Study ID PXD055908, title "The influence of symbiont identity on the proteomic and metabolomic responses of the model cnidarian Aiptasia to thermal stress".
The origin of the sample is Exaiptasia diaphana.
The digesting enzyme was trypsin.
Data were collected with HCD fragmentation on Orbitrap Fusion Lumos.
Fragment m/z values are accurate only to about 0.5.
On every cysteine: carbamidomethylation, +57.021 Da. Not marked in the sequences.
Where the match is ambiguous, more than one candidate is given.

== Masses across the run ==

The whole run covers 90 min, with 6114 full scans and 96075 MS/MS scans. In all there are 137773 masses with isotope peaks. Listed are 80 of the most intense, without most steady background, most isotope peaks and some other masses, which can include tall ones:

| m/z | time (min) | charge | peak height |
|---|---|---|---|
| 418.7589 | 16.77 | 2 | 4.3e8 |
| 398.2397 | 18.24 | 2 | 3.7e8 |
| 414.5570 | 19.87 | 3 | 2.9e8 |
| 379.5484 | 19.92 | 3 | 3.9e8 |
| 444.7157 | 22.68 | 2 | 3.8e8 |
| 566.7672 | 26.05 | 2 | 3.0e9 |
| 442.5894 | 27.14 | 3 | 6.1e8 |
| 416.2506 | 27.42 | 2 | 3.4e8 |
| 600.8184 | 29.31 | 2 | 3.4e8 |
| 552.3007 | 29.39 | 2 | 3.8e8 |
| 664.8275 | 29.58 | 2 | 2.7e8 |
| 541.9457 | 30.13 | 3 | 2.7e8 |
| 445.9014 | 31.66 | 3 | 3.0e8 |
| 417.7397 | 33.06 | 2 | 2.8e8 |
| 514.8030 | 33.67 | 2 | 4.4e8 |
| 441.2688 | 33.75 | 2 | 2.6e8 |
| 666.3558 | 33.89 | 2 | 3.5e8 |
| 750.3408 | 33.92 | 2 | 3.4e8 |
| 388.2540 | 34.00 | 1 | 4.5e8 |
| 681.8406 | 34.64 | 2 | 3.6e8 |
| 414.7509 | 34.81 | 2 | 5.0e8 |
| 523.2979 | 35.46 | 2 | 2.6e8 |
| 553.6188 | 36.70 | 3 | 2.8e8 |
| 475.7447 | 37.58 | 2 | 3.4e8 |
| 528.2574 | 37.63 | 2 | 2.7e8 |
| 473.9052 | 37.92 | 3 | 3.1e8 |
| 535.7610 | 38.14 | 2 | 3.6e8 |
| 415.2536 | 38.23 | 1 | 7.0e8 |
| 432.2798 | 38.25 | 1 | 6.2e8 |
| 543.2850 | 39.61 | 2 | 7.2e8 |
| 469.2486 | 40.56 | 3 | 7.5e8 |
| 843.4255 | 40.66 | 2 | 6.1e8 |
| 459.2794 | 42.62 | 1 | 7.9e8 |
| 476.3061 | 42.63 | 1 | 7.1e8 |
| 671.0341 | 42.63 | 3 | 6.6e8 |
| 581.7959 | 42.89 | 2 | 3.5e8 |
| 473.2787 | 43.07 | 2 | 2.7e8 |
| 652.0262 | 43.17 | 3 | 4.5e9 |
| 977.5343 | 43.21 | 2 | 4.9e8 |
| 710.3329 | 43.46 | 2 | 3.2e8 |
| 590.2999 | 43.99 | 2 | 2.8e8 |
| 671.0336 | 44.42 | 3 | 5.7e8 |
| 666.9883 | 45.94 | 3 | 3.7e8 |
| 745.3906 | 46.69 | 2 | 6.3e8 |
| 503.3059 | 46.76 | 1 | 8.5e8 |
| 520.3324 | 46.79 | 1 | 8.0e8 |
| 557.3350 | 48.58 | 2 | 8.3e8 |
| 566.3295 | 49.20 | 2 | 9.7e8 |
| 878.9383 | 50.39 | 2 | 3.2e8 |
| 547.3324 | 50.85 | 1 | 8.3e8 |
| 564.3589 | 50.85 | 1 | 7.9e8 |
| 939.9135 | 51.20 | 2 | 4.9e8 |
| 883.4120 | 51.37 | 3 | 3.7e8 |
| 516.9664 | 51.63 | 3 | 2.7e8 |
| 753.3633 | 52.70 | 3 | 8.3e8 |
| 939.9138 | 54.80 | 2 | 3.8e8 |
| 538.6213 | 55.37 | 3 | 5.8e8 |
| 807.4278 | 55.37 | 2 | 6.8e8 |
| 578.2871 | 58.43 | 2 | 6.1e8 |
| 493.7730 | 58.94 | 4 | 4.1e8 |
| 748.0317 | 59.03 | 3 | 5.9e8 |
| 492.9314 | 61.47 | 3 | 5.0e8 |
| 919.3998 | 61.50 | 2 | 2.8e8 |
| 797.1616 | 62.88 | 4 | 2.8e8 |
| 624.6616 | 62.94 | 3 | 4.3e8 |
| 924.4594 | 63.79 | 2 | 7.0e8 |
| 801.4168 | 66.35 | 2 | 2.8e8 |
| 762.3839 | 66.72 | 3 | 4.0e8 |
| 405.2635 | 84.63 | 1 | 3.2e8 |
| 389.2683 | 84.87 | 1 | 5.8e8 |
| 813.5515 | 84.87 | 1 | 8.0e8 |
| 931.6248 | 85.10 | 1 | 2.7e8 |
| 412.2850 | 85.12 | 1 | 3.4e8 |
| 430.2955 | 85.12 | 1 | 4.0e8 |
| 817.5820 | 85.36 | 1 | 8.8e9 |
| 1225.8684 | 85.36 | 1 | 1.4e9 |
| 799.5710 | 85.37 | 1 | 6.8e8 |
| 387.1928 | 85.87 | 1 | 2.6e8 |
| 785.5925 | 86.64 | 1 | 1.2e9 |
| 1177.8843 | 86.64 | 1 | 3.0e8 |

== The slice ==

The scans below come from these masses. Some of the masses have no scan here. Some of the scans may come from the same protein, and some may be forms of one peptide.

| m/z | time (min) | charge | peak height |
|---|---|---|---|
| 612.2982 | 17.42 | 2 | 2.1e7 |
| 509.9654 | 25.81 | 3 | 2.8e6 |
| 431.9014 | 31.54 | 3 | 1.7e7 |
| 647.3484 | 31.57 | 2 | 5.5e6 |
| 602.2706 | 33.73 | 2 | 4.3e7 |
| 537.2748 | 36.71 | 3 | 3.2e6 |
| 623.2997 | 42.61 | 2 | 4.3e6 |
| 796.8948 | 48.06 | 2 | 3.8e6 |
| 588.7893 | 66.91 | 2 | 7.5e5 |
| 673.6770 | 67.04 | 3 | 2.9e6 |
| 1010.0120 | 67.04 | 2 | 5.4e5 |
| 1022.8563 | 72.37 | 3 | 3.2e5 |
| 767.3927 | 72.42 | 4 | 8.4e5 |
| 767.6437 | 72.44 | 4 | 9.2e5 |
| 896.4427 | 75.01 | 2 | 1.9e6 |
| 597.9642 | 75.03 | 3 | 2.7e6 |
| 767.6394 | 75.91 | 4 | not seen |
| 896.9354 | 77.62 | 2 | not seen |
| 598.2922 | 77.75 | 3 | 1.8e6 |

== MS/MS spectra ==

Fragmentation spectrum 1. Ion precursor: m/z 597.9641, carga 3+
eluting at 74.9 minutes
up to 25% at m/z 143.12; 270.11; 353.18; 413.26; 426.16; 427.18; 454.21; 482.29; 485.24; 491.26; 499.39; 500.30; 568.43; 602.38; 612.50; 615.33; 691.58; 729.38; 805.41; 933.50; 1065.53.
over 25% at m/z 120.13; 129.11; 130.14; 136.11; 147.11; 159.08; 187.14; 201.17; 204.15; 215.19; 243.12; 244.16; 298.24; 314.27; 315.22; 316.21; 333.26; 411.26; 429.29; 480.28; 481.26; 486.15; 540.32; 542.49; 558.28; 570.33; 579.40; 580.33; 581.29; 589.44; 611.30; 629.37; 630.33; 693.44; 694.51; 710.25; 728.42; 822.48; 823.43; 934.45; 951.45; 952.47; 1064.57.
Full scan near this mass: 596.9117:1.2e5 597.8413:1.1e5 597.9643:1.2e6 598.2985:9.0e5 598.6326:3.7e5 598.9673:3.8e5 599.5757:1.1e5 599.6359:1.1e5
Matched peaks: 147.11 = y(1), 204.15 = y(2), 333.26 = y(3), 480.28 = y(4), 579.40 = y(5), 693.44 = y(6), 822.48 = y(7), 951.45 = y(8), 1064.57 = y(9), 429.29 = b(3), 558.28 = b(4), 629.37 = b(5), 728.42 = b(6), 486.15 = b(8)++, 187.14 = y(2)-NH3, 805.41 = y(7)-NH3, 933.50 = y(8)-H2O, 934.45 = y(8)-NH3, 540.32 = b(4)-H2O, 411.26 = b(3)-H2O or y(7)++, 120.13 = immonium F, 159.08 = immonium W, 694.51 = y(6) 13C, 729.38 = b(6) 13C, 952.47 = y(8) 13C
Top candidate: EWIEAVLEENVFEGK 0.99

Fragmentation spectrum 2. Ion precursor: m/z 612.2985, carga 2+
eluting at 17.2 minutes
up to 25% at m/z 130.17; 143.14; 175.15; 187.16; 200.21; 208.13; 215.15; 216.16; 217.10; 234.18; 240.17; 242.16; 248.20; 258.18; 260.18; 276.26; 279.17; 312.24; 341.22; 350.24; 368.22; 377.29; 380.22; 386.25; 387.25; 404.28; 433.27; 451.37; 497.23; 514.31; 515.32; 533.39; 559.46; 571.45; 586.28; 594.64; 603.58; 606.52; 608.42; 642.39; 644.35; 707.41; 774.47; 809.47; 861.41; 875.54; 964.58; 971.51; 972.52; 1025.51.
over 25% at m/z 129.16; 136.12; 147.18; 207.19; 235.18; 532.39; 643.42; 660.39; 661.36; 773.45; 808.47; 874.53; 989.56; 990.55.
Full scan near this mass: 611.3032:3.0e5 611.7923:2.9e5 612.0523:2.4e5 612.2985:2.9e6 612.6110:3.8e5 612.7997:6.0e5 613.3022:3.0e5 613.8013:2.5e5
Matched peaks: 147.18 = y(1), 276.26 = y(2), 404.28 = y(3), 532.39 = y(4), 660.39 = y(5), 773.45 = y(6), 874.53 = y(7), 989.56 = y(8), 235.18 = b(2), 350.24 = b(3), 451.37 = b(4), 129.16 = y(1)-H2O, 258.18 = y(2)-H2O, 386.25 = y(3)-H2O, 514.31 = y(4)-H2O, 515.32 = y(4)-NH3, 642.39 = y(5)-H2O, 971.51 = y(8)-H2O, 972.52 = y(8)-NH3, 217.10 = b(2)-H2O, 433.27 = b(4)-H2O, 207.19 = a(2), 603.58 = precursor-H2O++, 136.12 = immonium Y, 533.39 = y(4) 13C, 774.47 = y(6) 13C, 875.54 = y(7) 13C, 990.55 = y(8) 13C
Top candidate: AYDTLQQQEK 0.99

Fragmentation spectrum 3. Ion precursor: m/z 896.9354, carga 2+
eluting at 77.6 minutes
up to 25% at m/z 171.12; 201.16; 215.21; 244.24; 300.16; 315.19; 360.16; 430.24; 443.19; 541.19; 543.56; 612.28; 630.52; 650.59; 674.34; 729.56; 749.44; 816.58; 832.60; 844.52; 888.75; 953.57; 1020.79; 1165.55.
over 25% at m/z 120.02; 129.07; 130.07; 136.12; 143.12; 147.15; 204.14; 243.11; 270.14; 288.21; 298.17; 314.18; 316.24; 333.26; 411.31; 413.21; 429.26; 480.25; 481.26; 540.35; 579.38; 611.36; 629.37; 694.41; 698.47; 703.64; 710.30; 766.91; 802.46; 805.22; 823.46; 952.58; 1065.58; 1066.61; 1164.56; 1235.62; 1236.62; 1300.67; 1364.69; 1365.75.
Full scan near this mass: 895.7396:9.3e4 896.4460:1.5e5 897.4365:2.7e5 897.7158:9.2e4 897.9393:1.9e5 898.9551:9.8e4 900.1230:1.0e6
Compared with scan 1, this peptide measures about 0.99 Da heavier. The peaks in common include that scan's b(3), b(5), y(1), y(2), y(3), y(4) and y(5).
Matched peaks: 147.15 = y(1), 204.14 = y(2), 333.26 = y(3), 480.25 = y(4), 579.38 = y(5), 694.41 = y(6), 823.46 = y(7), 952.58 = y(8), 1065.58 = y(9), 1164.56 = y(10), 1235.62 = y(11), 1364.69 = y(12), 832.60 = y(14)++, 316.24 = b(2), 429.26 = b(3), 629.37 = b(5), 129.07 = y(1)-H2O, 298.17 = b(2)-H2O, 411.31 = b(3)-H2O, 540.35 = b(4)-H2O, 611.36 = b(5)-H2O, 710.30 = b(6)-H2O, 288.21 = a(2), 120.02 = immonium F, 541.19 = b(4)-H2O 13C, 953.57 = y(8) 13C, 1066.61 = y(9) 13C, 1165.55 = y(10) 13C, 1236.62 = y(11) 13C
Top candidate: EWIEAVLEEN[+0.9840]VFEGK 0.99

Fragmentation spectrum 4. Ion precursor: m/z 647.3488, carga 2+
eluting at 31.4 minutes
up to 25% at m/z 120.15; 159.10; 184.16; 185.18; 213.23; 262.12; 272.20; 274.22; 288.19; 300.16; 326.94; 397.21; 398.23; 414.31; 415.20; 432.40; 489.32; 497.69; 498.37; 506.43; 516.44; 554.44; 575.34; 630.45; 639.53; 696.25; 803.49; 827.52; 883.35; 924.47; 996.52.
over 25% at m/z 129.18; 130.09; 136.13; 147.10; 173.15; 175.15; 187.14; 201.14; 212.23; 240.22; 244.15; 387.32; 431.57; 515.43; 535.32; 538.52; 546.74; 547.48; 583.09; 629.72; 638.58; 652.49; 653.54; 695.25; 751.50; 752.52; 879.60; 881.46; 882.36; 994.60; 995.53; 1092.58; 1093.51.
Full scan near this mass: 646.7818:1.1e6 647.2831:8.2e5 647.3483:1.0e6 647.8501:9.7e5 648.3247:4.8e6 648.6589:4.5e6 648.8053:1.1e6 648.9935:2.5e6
Matched peaks: 175.15 = y(1), 288.19 = y(2), 387.32 = y(3), 515.43 = y(4), 652.49 = y(5), 326.94 = y(5)++, 751.50 = y(6), 879.60 = y(7), 994.60 = y(8), 554.44 = y(9)++, 583.09 = y(10)++, 187.14 = b(2), 300.16 = b(3), 415.20 = b(4), 397.21 = b(4)-H2O, 159.10 = a(2), 272.20 = a(3), 638.58 = precursor-H2O++, 516.44 = y(4) 13C, 653.54 = y(5) 13C, 752.52 = y(6) 13C
Top candidate: EGLDQVHQVLR 0.99

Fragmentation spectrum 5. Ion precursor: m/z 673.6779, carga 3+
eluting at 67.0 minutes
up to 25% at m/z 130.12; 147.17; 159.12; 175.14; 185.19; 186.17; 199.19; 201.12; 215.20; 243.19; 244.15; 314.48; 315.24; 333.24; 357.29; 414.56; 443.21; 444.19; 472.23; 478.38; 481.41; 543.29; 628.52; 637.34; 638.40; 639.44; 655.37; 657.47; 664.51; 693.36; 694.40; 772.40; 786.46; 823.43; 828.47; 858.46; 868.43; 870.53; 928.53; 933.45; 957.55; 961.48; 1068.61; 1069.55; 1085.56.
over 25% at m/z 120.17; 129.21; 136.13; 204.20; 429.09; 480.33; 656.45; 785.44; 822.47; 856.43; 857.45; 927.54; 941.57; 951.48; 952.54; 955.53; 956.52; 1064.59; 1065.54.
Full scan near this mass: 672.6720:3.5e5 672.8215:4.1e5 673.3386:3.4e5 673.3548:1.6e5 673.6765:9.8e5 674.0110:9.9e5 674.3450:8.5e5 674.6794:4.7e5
Relative to scan 1, this peptide measures about 227.14 Da heavier. Recurring here: that scan's y(1), y(2), y(3), y(4), y(6), y(7), y(8) and y(9). Shifted by that mass: that scan's b(3) to 656.45 (b(5) here), b(4) to 785.44 (b(6) here), b(5) to 856.43 (b(7) here), b(6) to 955.53 (b(8) here).
Matched peaks: 147.17 = y(1), 204.20 = y(2), 333.24 = y(3), 480.33 = y(4), 693.36 = y(6), 822.47 = y(7), 951.48 = y(8), 1064.59 = y(9), 357.29 = b(3), 543.29 = b(4), 656.45 = b(5), 785.44 = b(6), 856.43 = b(7), 955.53 = b(8), 478.38 = b(8)++, 1068.61 = b(9), 315.24 = y(3)-H2O, 933.45 = y(8)-H2O, 828.47 = a(7), 120.17 = immonium F, 159.12 = immonium W, 481.41 = y(4) 13C, 657.47 = b(5) 13C, 786.46 = b(6) 13C, 823.43 = y(7) 13C, 857.45 = b(7) 13C, 952.54 = y(8) 13C, 956.52 = b(8) 13C, 1065.54 = y(9) 13C
Top candidate: AREWIEAVLEENVFEGK 0.99

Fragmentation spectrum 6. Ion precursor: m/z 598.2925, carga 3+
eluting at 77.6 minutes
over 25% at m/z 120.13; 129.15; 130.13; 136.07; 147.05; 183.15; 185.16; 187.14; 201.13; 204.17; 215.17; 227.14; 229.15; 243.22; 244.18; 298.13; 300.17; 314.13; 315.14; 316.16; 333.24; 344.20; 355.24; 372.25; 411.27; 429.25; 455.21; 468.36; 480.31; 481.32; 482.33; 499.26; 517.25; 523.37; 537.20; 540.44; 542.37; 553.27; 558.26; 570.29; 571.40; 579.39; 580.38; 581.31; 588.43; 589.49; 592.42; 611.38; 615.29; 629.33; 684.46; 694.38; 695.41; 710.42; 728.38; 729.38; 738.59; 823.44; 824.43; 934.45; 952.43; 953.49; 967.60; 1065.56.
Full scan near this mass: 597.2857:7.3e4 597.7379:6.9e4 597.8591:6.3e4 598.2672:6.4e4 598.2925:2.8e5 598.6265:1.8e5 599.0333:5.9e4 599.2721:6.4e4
Same neutral mass as scan 3, in a different charge state and at about the same time. Recurring here: scan 3's y(2), y(3), y(4), y(5), y(6), y(7), y(8) and y(9).
Matched peaks: 147.05 = y(1), 204.17 = y(2), 333.24 = y(3), 480.31 = y(4), 579.39 = y(5), 694.38 = y(6), 823.44 = y(7), 952.43 = y(8), 1065.56 = y(9), 316.16 = b(2), 429.25 = b(3), 558.26 = b(4), 629.33 = b(5), 728.38 = b(6), 129.15 = y(1)-H2O, 934.45 = y(8)-H2O, 298.13 = b(2)-H2O, 411.27 = b(3)-H2O, 710.42 = b(6)-H2O, 592.42 = precursor-H2O+++, 120.13 = immonium F, 481.32 = y(4) 13C, 729.38 = b(6) 13C, 824.43 = y(7) 13C, 953.49 = y(8) 13C
Top candidate: EWIEAVLEEN[+0.9840]VFEGK 0.95

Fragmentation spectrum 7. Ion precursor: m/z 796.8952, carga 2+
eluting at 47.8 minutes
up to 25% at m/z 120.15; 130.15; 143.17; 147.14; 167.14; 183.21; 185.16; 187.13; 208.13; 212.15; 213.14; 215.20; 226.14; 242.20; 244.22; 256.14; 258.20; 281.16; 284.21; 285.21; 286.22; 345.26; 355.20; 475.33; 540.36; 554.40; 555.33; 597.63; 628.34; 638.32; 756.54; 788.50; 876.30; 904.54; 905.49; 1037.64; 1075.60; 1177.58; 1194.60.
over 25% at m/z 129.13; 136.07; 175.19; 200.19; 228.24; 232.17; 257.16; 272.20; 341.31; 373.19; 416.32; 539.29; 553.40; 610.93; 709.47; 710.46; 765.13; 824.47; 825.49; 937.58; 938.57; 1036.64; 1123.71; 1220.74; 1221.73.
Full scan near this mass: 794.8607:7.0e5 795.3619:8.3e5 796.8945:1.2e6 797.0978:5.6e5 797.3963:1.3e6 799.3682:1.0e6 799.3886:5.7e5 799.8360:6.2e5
Matched peaks: 175.19 = y(1), 232.17 = y(2), 345.26 = y(3), 416.32 = y(4), 553.40 = y(5), 709.47 = y(7), 824.47 = y(8), 937.58 = y(9), 1036.64 = y(10), 1123.71 = y(11), 1220.74 = y(12), 610.93 = y(12)++, 226.14 = b(2), 373.19 = b(3), 1177.58 = b(11), 215.20 = y(2)-NH3, 208.13 = b(2)-H2O, 355.20 = b(3)-H2O, 539.29 = b(5)-H2O, 638.32 = b(6)-H2O, 628.34 = a(6), 540.36 = b(5)-H2O 13C, 554.40 = y(5) 13C, 710.46 = y(7) 13C, 825.49 = y(8) 13C, 938.57 = y(9) 13C, 1037.64 = y(10) 13C, 1221.73 = y(12) 13C
Top candidate: [-17.0265]-QNM[+15.9949]PSVIDGVHALGR 0.99

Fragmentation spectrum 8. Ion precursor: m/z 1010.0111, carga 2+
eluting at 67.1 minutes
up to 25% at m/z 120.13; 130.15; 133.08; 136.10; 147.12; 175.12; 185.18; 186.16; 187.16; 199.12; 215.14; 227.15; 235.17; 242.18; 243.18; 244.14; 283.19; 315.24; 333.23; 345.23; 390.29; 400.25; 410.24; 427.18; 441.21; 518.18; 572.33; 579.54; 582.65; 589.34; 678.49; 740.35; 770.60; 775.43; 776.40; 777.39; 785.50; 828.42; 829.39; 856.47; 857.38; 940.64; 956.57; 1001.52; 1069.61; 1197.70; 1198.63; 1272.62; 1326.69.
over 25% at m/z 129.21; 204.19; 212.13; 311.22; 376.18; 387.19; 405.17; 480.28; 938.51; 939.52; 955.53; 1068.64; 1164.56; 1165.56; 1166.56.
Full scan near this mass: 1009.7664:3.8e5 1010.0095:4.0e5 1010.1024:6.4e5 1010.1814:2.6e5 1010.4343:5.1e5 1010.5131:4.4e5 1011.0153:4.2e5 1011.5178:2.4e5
Same neutral mass as scan 5, at another charge and at about the same time. Recurring here: scan 5's b(6), b(7), b(8), b(9), y(1), y(2), y(3) and y(4).
Matched peaks: 147.12 = y(1), 204.19 = y(2), 333.23 = y(3), 480.28 = y(4), 785.50 = b(6), 856.47 = b(7), 955.53 = b(8), 1068.64 = b(9), 1197.70 = b(10), 1326.69 = b(11), 770.60 = b(13)++, 129.21 = y(1)-H2O, 187.16 = y(2)-NH3, 315.24 = y(3)-H2O, 938.51 = b(8)-NH3, 828.42 = a(7), 120.13 = immonium F, 956.57 = b(8) 13C, 1069.61 = b(9) 13C, 1198.63 = b(10) 13C
Top candidate: AREWIEAVLEENVFEGK 0.99

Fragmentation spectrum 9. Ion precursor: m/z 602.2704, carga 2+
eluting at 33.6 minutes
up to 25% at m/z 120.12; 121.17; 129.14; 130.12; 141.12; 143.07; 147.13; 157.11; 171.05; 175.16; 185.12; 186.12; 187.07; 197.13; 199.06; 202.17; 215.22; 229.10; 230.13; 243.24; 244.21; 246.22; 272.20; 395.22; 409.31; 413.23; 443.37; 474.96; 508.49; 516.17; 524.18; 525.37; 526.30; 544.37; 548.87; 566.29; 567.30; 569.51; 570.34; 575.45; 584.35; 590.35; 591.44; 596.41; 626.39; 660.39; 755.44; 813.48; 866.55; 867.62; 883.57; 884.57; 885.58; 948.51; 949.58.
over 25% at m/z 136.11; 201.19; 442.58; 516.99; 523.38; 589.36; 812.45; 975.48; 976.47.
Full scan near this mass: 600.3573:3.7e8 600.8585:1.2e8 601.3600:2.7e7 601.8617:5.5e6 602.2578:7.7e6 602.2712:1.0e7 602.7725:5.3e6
Matched peaks: 147.13 = y(1), 246.22 = y(2), 409.31 = y(3), 626.39 = y(5), 755.44 = y(6), 812.45 = y(7), 975.48 = y(8), 229.10 = b(2), 129.14 = y(1)-H2O, 201.19 = a(2), 136.11 = immonium Y, 813.48 = y(7) 13C, 976.47 = y(8) 13C
Top candidate: DIYGEGCYVK 0.99

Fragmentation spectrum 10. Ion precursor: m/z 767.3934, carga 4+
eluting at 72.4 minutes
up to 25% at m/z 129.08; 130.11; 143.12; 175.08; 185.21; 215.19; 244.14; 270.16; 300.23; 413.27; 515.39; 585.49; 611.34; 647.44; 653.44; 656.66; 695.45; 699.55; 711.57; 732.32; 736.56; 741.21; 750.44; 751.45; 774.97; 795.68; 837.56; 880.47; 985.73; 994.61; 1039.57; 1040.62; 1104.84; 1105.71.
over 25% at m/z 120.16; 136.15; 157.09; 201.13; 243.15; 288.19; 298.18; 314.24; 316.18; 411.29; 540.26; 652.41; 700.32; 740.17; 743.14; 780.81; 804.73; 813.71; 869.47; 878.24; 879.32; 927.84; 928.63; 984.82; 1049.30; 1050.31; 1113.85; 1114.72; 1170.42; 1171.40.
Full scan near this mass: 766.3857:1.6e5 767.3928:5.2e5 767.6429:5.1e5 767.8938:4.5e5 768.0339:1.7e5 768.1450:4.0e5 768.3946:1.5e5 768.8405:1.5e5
Relative to scan 4, the neutral mass is about 1772.86 Da heavier. Shared peaks include scan 4's y(1), y(2), y(4), y(5), y(6) and y(8).
Matched peaks: 175.08 = y(1), 288.19 = y(2), 515.39 = y(4), 652.41 = y(5), 751.45 = y(6), 994.61 = y(8), 647.44 = y(11)++, 711.57 = y(12)++, 740.17 = y(13)++, 804.73 = y(14)++, 878.24 = y(15)++, 927.84 = y(16)++, 984.82 = y(17)++, 1049.30 = y(18)++, 1113.85 = y(19)++, 743.14 = y(19)+++, 1170.42 = y(20)++, 780.81 = y(20)+++, 813.71 = y(21)+++, 316.18 = b(2), 157.09 = y(1)-H2O, 270.16 = y(2)-H2O, 298.18 = b(2)-H2O, 411.29 = b(3)-H2O, 540.26 = b(4)-H2O, 611.34 = b(5)-H2O, 120.16 = immonium F, 653.44 = y(5) 13C
Top candidate: EWIEAVLEENVFEGKEGLDQVHQVLR 0.99

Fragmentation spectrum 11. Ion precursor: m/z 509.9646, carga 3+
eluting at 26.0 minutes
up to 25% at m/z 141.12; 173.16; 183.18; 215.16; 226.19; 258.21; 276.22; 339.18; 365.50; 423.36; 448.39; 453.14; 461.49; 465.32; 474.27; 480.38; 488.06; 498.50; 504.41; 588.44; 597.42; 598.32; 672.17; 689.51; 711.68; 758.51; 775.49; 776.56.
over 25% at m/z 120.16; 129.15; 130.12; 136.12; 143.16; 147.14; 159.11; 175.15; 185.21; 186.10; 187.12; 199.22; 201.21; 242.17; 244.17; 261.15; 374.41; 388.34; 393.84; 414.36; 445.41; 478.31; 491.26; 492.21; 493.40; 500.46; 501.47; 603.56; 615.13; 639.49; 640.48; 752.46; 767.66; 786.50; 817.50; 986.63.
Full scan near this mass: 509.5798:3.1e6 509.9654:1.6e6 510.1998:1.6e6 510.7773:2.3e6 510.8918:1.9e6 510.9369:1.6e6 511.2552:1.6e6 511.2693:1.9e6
Matched peaks: 147.14 = y(1), 244.17 = y(2), 414.36 = y(4), 639.49 = y(6), 752.46 = y(7), 445.41 = y(8)++, 986.63 = y(9), 615.13 = y(11)++, 775.49 = b(7), 388.34 = b(7)++, 129.15 = y(1)-H2O, 226.19 = y(2)-H2O, 640.48 = y(6) 13C
Top candidate: ANLKNPHLPQLGPK at M+1 0.99

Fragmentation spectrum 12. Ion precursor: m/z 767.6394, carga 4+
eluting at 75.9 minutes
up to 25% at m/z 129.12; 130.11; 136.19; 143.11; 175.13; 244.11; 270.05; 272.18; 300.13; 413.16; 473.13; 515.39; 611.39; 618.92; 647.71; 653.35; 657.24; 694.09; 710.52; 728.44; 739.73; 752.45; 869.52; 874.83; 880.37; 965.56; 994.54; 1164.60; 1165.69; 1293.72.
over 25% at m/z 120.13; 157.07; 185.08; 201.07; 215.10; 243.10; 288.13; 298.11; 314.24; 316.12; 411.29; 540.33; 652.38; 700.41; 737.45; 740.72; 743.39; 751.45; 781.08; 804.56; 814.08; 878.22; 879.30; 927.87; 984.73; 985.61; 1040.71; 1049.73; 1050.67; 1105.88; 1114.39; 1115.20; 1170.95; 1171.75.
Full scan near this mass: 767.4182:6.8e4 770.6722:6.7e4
Against scan 10, this peptide measures about 0.98 Da heavier. The peaks in common include scan 10's y(8), y(13)++, y(14)++, y(15)++, y(18)++, y(19)+++, y(20)+++ and y(21)+++.
Matched peaks: 175.13 = y(1), 288.13 = y(2), 515.39 = y(4), 652.38 = y(5), 751.45 = y(6), 994.54 = y(8), 1164.60 = y(10), 1293.72 = y(11), 739.73 = y(13)++, 804.56 = y(14)++, 878.22 = y(15)++, 618.92 = y(16)+++, 1049.73 = y(18)++, 1114.39 = y(19)++, 743.39 = y(19)+++, 1170.95 = y(20)++, 781.08 = y(20)+++, 814.08 = y(21)+++, 316.12 = b(2), 728.44 = b(6), 157.07 = y(1)-H2O, 270.05 = y(2)-H2O, 1040.71 = y(18)-H2O++, 298.11 = b(2)-H2O, 611.39 = b(5)-H2O, 657.24 = y(17)+++ or b(11)++, 120.13 = immonium F, 653.35 = y(5) 13C, 752.45 = y(6) 13C
Top candidate: EWIEAVLEEN[+0.9840]VFEGKEGLDQVHQVLR 0.85

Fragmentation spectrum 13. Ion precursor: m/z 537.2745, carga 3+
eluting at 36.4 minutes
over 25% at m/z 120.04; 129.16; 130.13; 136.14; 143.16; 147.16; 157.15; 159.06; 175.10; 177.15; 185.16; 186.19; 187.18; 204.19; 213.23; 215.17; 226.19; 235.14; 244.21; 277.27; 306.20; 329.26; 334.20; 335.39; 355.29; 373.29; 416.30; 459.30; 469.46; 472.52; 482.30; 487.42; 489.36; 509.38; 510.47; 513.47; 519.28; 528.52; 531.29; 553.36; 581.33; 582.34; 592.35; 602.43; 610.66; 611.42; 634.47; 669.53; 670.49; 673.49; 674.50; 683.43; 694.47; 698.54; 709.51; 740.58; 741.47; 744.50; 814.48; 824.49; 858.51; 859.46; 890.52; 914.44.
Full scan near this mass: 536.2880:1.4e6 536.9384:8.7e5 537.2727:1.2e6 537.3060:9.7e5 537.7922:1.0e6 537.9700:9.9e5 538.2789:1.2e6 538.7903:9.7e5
Relative to scan 7, this peptide measures about 17.03 Da heavier. The peaks in common include scan 7's y(1), y(4), y(5) and y(8).
Matched peaks: 175.10 = y(1), 416.30 = y(4), 553.36 = y(5), 355.29 = y(7)++, 824.49 = y(8), 469.46 = y(9)++, 519.28 = y(10)++, 157.15 = y(1)-H2O, 215.17 = a(2), 459.30 = a(4), 709.51 = y(7) or b(14)-H2O++, 531.29 = precursor-H2O+++
Top candidate: QNM[+15.9949]PSVIDGVHALGR 0.99

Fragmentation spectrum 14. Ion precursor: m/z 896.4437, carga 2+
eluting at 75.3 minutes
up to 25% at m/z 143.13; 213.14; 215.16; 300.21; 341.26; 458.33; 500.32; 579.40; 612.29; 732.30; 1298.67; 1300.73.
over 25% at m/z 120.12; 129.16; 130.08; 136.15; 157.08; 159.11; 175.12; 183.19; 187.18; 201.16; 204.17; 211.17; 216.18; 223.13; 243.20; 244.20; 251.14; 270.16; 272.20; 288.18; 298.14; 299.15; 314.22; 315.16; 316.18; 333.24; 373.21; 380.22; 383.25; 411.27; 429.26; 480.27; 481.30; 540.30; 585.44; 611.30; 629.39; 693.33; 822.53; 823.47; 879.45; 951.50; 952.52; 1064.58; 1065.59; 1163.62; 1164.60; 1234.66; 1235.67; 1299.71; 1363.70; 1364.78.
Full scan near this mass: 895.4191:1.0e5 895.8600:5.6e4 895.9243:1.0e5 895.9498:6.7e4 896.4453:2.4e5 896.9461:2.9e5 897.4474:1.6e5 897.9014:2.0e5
Same neutral mass as scan 1, at another charge and at about the same time. Shared peaks include scan 1's y(2), y(3), y(4), y(5), y(6), y(7), y(8) and y(9).
Matched peaks: 204.17 = y(2), 333.24 = y(3), 480.27 = y(4), 579.40 = y(5), 693.33 = y(6), 822.53 = y(7), 951.50 = y(8), 1064.58 = y(9), 1163.62 = y(10), 1234.66 = y(11), 1363.70 = y(12), 316.18 = b(2), 429.26 = b(3), 629.39 = b(5), 129.16 = y(1)-H2O, 187.18 = y(2)-NH3, 298.14 = b(2)-H2O, 411.27 = b(3)-H2O, 540.30 = b(4)-H2O, 611.30 = b(5)-H2O, 288.18 = a(2), 120.12 = immonium F, 159.11 = immonium W, 481.30 = y(4) 13C, 952.52 = y(8) 13C, 1065.59 = y(9) 13C, 1164.60 = y(10) 13C, 1235.67 = y(11) 13C, 1364.78 = y(12) 13C
Top candidate: EWIEAVLEENVFEGK 0.99

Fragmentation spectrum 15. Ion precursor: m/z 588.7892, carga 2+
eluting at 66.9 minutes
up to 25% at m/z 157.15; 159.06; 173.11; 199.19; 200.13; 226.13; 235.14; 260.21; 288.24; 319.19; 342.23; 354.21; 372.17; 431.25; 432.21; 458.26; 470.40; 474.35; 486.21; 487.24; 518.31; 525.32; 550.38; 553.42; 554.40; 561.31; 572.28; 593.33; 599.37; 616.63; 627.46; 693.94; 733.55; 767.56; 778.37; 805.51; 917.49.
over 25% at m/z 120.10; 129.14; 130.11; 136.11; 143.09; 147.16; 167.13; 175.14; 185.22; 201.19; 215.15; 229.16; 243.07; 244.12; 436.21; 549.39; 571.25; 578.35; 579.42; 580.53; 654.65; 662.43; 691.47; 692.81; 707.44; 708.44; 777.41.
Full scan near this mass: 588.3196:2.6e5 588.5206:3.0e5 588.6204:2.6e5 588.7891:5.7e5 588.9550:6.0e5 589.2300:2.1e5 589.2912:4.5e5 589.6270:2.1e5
Matched peaks: 147.16 = y(1), 260.21 = y(2), 578.35 = y(5), 691.47 = y(6), 805.51 = y(7), 243.07 = b(2), 372.17 = b(3), 486.21 = b(4), 599.37 = b(5), 917.49 = b(8), 129.14 = y(1)-H2O, 561.31 = y(5)-NH3, 226.13 = b(2)-NH3, 354.21 = b(3)-H2O, 215.15 = a(2), 458.26 = a(4), 120.10 = immonium F, 579.42 = y(5) 13C
Top candidate: [-17.0265]-QMENIGNFLK 0.99

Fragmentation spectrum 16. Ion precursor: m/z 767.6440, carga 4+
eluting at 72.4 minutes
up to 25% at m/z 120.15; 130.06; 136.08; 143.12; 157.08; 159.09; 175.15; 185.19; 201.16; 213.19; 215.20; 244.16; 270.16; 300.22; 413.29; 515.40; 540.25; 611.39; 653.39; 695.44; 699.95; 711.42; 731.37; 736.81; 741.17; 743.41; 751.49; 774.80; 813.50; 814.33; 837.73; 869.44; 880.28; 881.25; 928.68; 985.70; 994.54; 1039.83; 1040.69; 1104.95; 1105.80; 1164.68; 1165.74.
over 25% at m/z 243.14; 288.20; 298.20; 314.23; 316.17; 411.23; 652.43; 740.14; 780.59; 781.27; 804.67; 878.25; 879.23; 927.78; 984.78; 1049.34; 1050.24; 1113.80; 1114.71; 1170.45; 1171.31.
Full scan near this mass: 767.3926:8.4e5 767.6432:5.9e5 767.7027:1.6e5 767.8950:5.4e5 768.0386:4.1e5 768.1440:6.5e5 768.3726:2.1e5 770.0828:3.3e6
Matched peaks: 175.15 = y(1), 288.20 = y(2), 515.40 = y(4), 652.43 = y(5), 751.49 = y(6), 994.54 = y(8), 1164.68 = y(10), 740.14 = y(13)++, 804.67 = y(14)++, 878.25 = y(15)++, 927.78 = y(16)++, 984.78 = y(17)++, 1049.34 = y(18)++, 699.95 = y(18)+++, 1113.80 = y(19)++, 1170.45 = y(20)++, 780.59 = y(20)+++, 316.17 = b(2), 157.08 = y(1)-H2O, 270.16 = y(2)-H2O, 298.20 = b(2)-H2O, 411.23 = b(3)-H2O, 540.25 = b(4)-H2O, 611.39 = b(5)-H2O, 813.50 = a(7) or y(21)+++, 120.15 = immonium F, 159.09 = immonium W, 653.39 = y(5) 13C, 1165.74 = y(10) 13C
Top candidate: EWIEAVLEENVFEGKEGLDQVHQVLR at M+1 0.98

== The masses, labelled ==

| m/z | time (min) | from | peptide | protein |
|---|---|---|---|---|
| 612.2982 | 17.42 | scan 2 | AYDTLQQQEK | Tetraspanin (A0A913YU45) |
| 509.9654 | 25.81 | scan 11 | ANLKNPHLPQLGPK at M+1 | Calponin-homology (CH) domain-containing protein (A0A913WXR1) |
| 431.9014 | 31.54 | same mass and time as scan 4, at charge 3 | EGLDQVHQVLR | Calponin-homology (CH) domain-containing protein (A0A913WXR1) |
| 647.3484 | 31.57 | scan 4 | EGLDQVHQVLR | Calponin-homology (CH) domain-containing protein (A0A913WXR1) |
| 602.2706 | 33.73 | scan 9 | DIYGEGCYVK | Tetraspanin (A0A913YU45) |
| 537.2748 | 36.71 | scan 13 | QNM[+15.9949]PSVIDGVHALGR | Calponin-homology (CH) domain-containing protein (A0A913WXR1) |
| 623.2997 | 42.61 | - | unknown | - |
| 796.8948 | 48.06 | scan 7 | [-17.0265]-QNM[+15.9949]PSVIDGVHALGR | Calponin-homology (CH) domain-containing protein (A0A913WXR1) |
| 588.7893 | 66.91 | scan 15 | [-17.0265]-QMENIGNFLK | Calponin-homology (CH) domain-containing protein (A0A913WXR1) |
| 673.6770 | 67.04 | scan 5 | AREWIEAVLEENVFEGK | Calponin-homology (CH) domain-containing protein (A0A913WXR1) |
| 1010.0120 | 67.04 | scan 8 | AREWIEAVLEENVFEGK | Calponin-homology (CH) domain-containing protein (A0A913WXR1) |
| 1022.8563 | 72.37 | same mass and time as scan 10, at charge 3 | EWIEAVLEENVFEGKEGLDQVHQVLR | Calponin-homology (CH) domain-containing protein (A0A913WXR1) |
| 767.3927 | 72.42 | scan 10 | EWIEAVLEENVFEGKEGLDQVHQVLR | Calponin-homology (CH) domain-containing protein (A0A913WXR1) |
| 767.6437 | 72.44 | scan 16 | EWIEAVLEENVFEGKEGLDQVHQVLR at M+1 | Calponin-homology (CH) domain-containing protein (A0A913WXR1) |
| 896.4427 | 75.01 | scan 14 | EWIEAVLEENVFEGK | Calponin-homology (CH) domain-containing protein (A0A913WXR1) |
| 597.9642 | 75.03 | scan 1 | EWIEAVLEENVFEGK | Calponin-homology (CH) domain-containing protein (A0A913WXR1) |
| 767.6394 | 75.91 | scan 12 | EWIEAVLEEN[+0.9840]VFEGKEGLDQVHQVLR | Calponin-homology (CH) domain-containing protein (A0A913WXR1) |
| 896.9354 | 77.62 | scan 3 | EWIEAVLEEN[+0.9840]VFEGK | Calponin-homology (CH) domain-containing protein (A0A913WXR1) |
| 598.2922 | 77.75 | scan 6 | EWIEAVLEEN[+0.9840]VFEGK | Calponin-homology (CH) domain-containing protein (A0A913WXR1) |

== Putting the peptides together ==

- Scans 1, 3, 4, 5, 6, 7, 8, 10, 11, 12, 13, 14, 15 and 16: 7 peptides of Calponin-homology (CH) domain-containing protein (A0A913WXR1). These scans cover residues 30-57, 84-93, 115-129 and 131-144 of its 167 residues.
- Scans 2 and 9: 2 peptides of Tetraspanin (A0A913YU45). These scans cover residues 84-93 and 136-145 of its 189 residues.